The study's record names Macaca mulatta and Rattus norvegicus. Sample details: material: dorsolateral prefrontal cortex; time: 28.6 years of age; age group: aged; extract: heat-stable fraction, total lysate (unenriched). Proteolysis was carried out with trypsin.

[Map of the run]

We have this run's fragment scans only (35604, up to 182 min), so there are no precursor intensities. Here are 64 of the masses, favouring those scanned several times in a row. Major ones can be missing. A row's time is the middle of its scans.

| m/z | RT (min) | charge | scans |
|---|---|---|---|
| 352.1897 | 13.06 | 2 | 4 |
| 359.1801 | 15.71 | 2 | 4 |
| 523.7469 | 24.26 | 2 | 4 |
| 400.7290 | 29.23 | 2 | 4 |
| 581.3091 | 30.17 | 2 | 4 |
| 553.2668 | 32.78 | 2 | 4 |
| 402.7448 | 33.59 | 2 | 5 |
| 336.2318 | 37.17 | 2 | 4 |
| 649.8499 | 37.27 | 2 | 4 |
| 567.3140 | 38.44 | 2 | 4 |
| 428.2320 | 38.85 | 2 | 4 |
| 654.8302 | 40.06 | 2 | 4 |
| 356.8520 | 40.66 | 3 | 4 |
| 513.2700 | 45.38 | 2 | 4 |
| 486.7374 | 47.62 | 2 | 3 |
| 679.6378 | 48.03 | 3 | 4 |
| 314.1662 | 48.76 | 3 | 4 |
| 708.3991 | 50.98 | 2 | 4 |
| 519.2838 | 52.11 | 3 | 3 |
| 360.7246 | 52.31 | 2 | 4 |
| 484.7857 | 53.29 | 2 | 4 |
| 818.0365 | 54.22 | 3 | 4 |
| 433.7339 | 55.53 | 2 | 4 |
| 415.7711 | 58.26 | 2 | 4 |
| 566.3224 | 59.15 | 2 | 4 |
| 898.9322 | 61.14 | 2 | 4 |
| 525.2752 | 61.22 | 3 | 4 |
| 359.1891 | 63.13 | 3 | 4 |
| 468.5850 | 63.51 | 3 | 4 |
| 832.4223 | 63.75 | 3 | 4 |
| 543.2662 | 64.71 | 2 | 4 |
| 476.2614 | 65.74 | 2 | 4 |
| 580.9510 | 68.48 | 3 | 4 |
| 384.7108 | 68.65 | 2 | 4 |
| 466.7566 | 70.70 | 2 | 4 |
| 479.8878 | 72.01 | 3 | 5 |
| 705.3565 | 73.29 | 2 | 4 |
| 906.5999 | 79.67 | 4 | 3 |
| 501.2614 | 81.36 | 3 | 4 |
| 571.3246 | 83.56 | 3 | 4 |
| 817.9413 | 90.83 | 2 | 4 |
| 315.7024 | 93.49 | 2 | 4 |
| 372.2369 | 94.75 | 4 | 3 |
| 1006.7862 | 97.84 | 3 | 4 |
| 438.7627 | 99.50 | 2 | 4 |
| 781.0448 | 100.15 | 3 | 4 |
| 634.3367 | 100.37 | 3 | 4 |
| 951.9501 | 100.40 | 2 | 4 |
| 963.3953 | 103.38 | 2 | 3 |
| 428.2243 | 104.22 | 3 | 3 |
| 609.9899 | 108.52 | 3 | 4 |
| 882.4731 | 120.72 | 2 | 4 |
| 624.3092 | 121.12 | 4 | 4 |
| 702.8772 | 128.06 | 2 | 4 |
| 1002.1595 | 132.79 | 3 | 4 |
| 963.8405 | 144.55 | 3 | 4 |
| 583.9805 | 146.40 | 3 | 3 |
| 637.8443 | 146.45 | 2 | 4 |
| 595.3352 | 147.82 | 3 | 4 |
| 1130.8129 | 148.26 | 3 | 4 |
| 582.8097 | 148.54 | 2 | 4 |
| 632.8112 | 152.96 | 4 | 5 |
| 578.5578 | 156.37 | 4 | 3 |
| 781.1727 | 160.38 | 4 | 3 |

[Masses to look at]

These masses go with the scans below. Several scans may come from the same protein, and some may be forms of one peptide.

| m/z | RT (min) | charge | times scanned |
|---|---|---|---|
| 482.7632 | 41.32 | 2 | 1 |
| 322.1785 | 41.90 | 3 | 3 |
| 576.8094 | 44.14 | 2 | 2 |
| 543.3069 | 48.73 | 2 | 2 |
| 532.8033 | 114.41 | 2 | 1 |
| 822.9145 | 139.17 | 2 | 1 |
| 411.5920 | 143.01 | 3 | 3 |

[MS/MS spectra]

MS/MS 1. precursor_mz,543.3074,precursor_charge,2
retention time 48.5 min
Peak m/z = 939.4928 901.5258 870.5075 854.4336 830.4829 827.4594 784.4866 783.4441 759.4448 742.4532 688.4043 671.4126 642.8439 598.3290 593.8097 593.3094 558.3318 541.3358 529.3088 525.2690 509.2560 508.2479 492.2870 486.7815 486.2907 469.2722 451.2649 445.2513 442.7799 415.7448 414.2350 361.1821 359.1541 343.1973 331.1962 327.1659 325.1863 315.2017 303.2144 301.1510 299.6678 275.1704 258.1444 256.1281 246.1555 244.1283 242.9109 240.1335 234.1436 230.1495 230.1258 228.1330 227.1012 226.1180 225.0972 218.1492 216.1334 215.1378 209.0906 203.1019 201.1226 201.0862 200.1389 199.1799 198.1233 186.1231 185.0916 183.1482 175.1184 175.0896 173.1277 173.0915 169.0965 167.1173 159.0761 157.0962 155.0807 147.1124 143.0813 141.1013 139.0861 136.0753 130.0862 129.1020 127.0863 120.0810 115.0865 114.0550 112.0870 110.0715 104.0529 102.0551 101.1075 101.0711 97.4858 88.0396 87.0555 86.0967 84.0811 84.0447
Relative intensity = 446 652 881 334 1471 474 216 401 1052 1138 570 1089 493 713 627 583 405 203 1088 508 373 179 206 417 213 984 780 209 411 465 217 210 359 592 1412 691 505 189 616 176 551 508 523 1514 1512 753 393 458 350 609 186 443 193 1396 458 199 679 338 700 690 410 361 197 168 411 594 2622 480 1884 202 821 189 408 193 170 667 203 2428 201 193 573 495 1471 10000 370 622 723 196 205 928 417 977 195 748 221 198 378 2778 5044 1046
Peptide matches:
1. [Acetyl]-AAAAASRGIGAK, 0.99
From: NADH dehydrogenase [ubiquinone] 1 alpha subcomplex subunit 2 (NDUFA2, H9EV74)
Annotation:
imm K-NH3 84.0811
imm L/I 86.0967
imm K 101.1075
imm R-NH3 112.0870
b1 114.0550
y1-H2O 129.1020
y1-NH3 130.0862
y1 147.1124
a2 157.0962
b2 185.0916
y2-H2O 200.1389
y2-NH3 201.1226
y2 218.1492
a3 228.1330
b3 256.1281
y3-NH3 258.1444
y3 275.1704
internal-AAAS 301.1510
b4 327.1659
y9²⁺ 415.7448
y10²⁺ 451.2649
y11²⁺ 486.7815
y7 688.4043
y8 759.4448
y9 830.4829
y10 901.5258
b11 939.4928

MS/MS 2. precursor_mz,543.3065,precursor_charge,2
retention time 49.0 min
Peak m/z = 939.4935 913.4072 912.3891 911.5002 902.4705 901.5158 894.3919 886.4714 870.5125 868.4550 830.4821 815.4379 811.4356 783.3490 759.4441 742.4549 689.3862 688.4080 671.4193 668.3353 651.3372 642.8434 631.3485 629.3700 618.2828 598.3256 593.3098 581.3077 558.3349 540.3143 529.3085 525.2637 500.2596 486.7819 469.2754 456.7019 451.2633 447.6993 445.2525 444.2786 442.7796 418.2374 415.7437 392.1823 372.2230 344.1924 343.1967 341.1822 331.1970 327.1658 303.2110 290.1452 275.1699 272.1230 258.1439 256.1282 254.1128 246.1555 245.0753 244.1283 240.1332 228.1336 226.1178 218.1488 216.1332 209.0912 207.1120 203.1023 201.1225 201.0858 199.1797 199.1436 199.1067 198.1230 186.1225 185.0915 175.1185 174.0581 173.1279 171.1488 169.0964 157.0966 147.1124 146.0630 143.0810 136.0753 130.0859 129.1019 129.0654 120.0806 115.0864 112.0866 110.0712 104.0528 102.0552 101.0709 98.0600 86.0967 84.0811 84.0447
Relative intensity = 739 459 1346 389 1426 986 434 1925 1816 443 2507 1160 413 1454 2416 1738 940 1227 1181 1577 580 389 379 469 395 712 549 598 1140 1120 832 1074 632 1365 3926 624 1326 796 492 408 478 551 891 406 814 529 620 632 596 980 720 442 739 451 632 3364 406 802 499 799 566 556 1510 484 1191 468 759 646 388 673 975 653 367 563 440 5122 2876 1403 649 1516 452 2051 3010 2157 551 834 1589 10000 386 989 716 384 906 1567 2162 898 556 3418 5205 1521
The same precursor as scan 1. The peaks in common include that scan's y3, y7, y8, y9, y9²⁺, y10, y10²⁺ and y11²⁺.
Peptide matches:
1. [Acetyl]-AAAAASRGIGAK, 0.99
From: NADH dehydrogenase [ubiquinone] 1 alpha subcomplex subunit 2 (NDUFA2, H9EV74)
Annotation:
imm K-NH3 84.0811
imm L/I 86.0967
imm R-NH3 112.0866
y1-H2O 129.1019
y1-NH3 130.0859
y1 147.1124
a2 157.0966
b2 185.0915
y2-NH3 201.1225
y2 218.1488
a3 228.1336
b3 256.1282
y3-NH3 258.1439
y3 275.1699
b4 327.1658
y9²⁺ 415.7437
y10²⁺ 451.2633
y11²⁺ 486.7819
y7 688.4080
y8 759.4441
b9 811.4356
y9 830.4821
b10 868.4550
y10 901.5158
a11 911.5002
b11 939.4935
Probable co-eluting peptide: SPSFQAPPQK (2+), giving b3 272.1230, y3 372.2230, y4 469.2754, y5 540.3143, b6 618.2828, y7 815.4379, y8 902.4705

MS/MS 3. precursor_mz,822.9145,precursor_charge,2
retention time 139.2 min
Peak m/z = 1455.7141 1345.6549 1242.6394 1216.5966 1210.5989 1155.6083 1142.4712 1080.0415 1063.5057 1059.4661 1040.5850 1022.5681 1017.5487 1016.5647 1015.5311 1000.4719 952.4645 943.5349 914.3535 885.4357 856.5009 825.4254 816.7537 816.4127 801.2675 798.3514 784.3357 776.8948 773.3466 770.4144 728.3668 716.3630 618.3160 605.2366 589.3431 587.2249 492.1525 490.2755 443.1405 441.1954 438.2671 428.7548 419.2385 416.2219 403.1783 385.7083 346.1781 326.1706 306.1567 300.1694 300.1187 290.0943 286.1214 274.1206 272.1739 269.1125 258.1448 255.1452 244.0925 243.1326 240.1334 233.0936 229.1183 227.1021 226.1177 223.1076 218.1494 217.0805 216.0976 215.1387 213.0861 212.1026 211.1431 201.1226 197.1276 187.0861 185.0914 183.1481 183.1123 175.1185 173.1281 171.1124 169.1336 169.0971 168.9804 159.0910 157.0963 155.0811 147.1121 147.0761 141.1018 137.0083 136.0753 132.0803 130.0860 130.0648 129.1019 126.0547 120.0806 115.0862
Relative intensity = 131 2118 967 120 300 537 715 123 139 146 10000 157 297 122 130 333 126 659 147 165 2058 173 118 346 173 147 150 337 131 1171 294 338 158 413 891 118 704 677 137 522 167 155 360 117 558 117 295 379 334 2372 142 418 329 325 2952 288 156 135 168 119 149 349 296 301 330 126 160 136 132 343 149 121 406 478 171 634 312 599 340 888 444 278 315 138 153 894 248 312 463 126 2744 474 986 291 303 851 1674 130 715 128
Peptide matches:
1. IWCSDPSPGIVAFPR, 0.99
From: Tyrosine-protein kinase receptor (NTRK2, F7DGW1)
Annotation:
imm F 120.0806
internal-PG 155.0811
internal-PS-CO 157.0963
imm W 159.0910
internal-GI 171.1124
y1 175.1185
internal-PS 185.0914
internal-DP 213.0861
y2-NH3 255.1452
y2 272.1739
internal-WC 290.0943
internal-SDP 300.1187
b2 300.1694
b3 403.1783
y3 419.2385
y8²⁺ 428.7548
internal-PGIVA 438.2671
y4 490.2755
internal-WCSD 492.1525
b5-H2O 587.2249
y5 589.3431
b5 605.2366
y8 856.5009
y9 943.5349
y10-H2O 1022.5681
y10 1040.5850
y11 1155.6083
y12 1242.6394
y13 1345.6549

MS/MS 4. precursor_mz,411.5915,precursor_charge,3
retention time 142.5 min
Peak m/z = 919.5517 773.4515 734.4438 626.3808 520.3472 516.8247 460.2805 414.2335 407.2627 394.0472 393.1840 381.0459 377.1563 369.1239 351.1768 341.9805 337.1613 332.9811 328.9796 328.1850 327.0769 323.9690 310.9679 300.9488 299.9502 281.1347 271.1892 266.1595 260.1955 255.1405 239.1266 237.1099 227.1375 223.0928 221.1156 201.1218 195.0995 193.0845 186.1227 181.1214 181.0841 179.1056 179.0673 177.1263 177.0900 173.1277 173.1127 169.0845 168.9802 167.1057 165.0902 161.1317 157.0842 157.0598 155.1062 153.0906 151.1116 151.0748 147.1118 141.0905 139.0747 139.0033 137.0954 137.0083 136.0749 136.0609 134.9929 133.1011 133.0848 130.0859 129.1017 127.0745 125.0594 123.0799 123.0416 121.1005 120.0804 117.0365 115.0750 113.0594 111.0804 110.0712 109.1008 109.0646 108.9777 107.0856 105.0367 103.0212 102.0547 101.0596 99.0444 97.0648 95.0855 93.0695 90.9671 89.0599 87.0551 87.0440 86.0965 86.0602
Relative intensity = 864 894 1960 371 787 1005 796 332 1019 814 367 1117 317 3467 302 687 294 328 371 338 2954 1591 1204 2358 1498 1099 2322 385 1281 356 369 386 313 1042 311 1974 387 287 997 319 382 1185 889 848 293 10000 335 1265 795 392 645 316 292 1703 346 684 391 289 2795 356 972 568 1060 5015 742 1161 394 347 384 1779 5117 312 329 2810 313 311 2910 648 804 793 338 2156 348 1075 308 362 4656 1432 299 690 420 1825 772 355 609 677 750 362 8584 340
Peptide matches:
1. SLLGKDVLFLK, 0.99
From: Phosphoglycerate kinase (PGK1, I0FSL5)
Annotation:
imm L/I 86.0965
imm F 120.0804
y1-H2O 129.1017
y1-NH3 130.0859
y1 147.1118
a2 173.1277
b2 201.1218
y2 260.1955
internal-DVL 328.1850
y3 407.2627
internal-LGKD 414.2335
y8²⁺ 460.2805
y9²⁺ 516.8247
y4 520.3472
y6 734.4438
y8 919.5517

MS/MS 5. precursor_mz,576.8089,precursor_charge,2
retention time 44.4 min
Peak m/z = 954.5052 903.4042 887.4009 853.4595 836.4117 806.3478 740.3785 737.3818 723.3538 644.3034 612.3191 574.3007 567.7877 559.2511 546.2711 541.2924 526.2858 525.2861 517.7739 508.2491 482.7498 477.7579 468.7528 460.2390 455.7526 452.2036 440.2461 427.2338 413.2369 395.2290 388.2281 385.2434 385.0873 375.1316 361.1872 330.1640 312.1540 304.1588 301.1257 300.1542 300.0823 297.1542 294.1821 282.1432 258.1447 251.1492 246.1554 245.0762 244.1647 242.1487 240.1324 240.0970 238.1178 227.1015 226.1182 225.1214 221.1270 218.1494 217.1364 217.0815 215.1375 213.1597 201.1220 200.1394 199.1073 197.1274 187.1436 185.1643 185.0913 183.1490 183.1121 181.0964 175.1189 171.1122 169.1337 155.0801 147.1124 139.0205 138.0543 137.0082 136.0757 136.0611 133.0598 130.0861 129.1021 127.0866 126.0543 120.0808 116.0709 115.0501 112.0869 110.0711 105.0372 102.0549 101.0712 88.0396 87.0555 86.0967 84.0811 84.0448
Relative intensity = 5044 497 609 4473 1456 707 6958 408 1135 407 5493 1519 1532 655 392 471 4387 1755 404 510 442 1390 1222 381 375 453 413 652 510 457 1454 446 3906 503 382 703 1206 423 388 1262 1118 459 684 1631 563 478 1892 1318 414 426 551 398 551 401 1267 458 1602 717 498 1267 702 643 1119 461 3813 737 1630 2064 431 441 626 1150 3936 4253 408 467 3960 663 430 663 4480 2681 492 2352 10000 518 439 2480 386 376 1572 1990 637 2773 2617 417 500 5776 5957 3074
Peptide matches:
1. TPTLQSHNVR, 0.99
From: ATP synthase complex subunit 8 (ATP8, Q6IYH4)
Annotation:
imm Q-NH3 84.0448
imm L/I 86.0967
imm N 87.0555
imm Q 101.0712
imm H 110.0711
imm R-NH3 112.0869
a2 171.1122
y1 175.1189
b2-H2O 181.0964
b2 199.1073
b3-H2O 282.1432
b3 300.1542
a4 385.2434
y3 388.2281
b4-H2O 395.2290
b4 413.2369
y7²⁺ 427.2338
internal-PTLQ 440.2461
y8-H2O²⁺ 468.7528
y8²⁺ 477.7579
y9-NH3²⁺ 517.7739
y4 525.2861
y9²⁺ 526.2858
b5 541.2924
y5 612.3191
y6-NH3 723.3538
y6 740.3785
y7 853.4595
y8 954.5052

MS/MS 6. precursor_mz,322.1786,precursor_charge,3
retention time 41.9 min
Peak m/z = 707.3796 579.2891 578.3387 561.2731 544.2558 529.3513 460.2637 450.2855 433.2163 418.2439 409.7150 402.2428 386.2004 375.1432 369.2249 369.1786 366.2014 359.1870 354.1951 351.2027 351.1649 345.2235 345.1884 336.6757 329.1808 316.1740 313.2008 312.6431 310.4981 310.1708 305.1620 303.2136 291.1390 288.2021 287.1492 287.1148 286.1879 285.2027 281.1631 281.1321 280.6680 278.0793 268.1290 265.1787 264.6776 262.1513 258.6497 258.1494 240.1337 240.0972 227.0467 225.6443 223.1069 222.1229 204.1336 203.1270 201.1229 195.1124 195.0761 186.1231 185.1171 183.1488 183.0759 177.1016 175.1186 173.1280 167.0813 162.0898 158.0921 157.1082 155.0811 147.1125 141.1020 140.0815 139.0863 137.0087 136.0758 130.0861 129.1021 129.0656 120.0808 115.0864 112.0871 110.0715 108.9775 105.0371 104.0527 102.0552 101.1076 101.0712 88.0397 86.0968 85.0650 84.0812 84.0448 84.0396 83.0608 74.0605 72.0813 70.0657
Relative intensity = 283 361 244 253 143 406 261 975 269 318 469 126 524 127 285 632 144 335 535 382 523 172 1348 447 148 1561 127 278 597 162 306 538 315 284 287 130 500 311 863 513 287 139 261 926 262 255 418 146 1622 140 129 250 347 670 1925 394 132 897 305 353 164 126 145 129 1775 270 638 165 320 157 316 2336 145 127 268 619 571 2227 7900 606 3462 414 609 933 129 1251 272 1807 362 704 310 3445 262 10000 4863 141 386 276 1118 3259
Peptide matches:
1. EKEQFRK, 0.99
From: Heterogeneous nuclear ribonucleoproteins A2/B1 (EGK_13841, G7MLM6)
Annotation:
y1²⁺ 74.0605
imm E-H2O 84.0448
imm K-NH3 84.0812
imm Q 101.0712
imm K 101.1076
a1 102.0552
imm R-NH3 112.0871
imm F 120.0808
y1-H2O 129.1021
y1-NH3 130.0861
y1 147.1125
y3²⁺ 225.6443
b2-H2O 240.1337
b2 258.1494
y4-NH3²⁺ 281.1631
y2-H2O 285.2027
y2-NH3 286.1879
y2 303.2136
parent-H2O³⁺ 316.1740
y5-H2O²⁺ 345.1884
y5²⁺ 354.1951
a3 359.1870
b3-H2O 369.1786
internal-KEQ 386.2004
b6²⁺ 409.7150
y6²⁺ 418.2439
y3 450.2855
y4 578.3387
y5 707.3796

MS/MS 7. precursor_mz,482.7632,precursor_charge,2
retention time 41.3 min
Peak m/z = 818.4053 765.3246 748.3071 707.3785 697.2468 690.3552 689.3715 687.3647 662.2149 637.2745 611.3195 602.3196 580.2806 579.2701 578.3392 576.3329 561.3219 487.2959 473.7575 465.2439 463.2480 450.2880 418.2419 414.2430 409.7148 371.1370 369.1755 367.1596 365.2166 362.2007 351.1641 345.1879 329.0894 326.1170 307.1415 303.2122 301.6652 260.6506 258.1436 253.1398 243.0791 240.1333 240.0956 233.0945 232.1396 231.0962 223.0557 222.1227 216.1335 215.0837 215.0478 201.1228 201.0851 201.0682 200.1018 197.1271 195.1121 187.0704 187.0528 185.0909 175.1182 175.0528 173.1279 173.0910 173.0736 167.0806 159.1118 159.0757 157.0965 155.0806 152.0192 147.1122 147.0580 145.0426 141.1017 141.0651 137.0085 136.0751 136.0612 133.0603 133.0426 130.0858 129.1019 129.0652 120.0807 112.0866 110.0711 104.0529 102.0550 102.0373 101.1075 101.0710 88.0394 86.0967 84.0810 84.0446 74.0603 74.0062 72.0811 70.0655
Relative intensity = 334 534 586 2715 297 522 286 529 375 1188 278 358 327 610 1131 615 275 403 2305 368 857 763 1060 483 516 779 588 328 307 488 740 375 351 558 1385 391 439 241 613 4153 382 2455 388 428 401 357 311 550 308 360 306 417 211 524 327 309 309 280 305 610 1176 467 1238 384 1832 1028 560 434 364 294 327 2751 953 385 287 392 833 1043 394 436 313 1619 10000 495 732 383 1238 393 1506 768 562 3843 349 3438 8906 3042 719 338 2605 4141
The same neutral mass as scan 6, in a different charge state. Recurring here: that scan's b2, b6²⁺, y1, y2, y4, y5 and y6²⁺.
Peptide matches:
1. EKEQFRK, 0.99
From: Heterogeneous nuclear ribonucleoproteins A2/B1 (EGK_13841, G7MLM6)
Annotation:
imm E-H2O 84.0446
imm K-NH3 84.0810
imm Q 101.0710
imm K 101.1075
a1 102.0550
imm R-NH3 112.0866
imm F 120.0807
y1-H2O 129.1019
y1-NH3 130.0858
y1 147.1122
b2-H2O 240.1333
b2 258.1436
y2 303.2122
y5-H2O²⁺ 345.1879
b3-H2O 369.1755
b6²⁺ 409.7148
y6²⁺ 418.2419
parent-H2O²⁺ 473.7575
y4 578.3392
y5-H2O 689.3715
y5-NH3 690.3552
y5 707.3785
b6 818.4053

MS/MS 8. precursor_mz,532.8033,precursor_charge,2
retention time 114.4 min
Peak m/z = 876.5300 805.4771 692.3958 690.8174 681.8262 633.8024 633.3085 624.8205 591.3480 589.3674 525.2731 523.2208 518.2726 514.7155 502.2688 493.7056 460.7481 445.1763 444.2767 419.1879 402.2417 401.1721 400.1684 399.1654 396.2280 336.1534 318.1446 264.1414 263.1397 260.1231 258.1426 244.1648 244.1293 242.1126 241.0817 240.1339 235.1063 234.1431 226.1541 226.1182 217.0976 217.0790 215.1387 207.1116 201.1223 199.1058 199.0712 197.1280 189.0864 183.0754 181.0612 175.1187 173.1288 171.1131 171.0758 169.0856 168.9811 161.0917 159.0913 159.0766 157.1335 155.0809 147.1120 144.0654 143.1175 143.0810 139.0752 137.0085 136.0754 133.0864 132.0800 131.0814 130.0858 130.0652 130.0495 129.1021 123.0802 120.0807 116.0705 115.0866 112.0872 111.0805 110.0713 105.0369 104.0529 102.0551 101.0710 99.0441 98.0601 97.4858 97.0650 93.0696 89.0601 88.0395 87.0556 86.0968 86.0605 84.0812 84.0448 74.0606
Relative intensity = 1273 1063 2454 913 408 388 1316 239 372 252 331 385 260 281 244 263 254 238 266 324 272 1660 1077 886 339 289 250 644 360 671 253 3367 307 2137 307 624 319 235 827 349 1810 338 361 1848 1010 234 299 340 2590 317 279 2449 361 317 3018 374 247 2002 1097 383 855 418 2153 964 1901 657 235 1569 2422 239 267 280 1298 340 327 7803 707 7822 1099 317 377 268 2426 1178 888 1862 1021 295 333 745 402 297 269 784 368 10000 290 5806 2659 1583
Peptide matches:
1. TSALTFSLPK, 0.99
From: Zinc finger FYVE domain-containing protein 16 (EGK_16640, G7MUV6)
Annotation:
a1 74.0606
imm K-NH3 84.0812
imm L/I 86.0968
imm F 120.0807
y1-H2O 129.1021
y1-NH3 130.0858
y1 147.1120
a2 161.0917
b2-H2O 171.0758
b2 189.0864
y2-H2O 226.1541
b3-H2O 242.1126
y2 244.1648
b3 260.1231
internal-TFS-H2O 318.1446
internal-TFS 336.1534
y4 444.2767
y5 591.3480
y6 692.3958
y7 805.4771

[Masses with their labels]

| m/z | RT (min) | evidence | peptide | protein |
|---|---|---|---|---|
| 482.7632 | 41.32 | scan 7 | EKEQFRK | Heterogeneous nuclear ribonucleoproteins A2/B1 (G7MLM6) |
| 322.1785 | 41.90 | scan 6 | EKEQFRK | Heterogeneous nuclear ribonucleoproteins A2/B1 (G7MLM6) |
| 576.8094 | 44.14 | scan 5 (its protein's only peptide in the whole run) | TPTLQSHNVR | ATP8 (rests on one peptide) |
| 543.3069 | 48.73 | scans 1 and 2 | [Acetyl]-AAAAASRGIGAK | NDUFA2 |
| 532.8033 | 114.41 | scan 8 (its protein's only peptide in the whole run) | TSALTFSLPK | Zinc finger FYVE domain-containing protein 16 (G7MUV6) (rests on one peptide) |
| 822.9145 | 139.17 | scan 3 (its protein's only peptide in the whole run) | IWCSDPSPGIVAFPR | NTRK2 (rests on one peptide) |
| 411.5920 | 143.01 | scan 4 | SLLGKDVLFLK | PGK1 |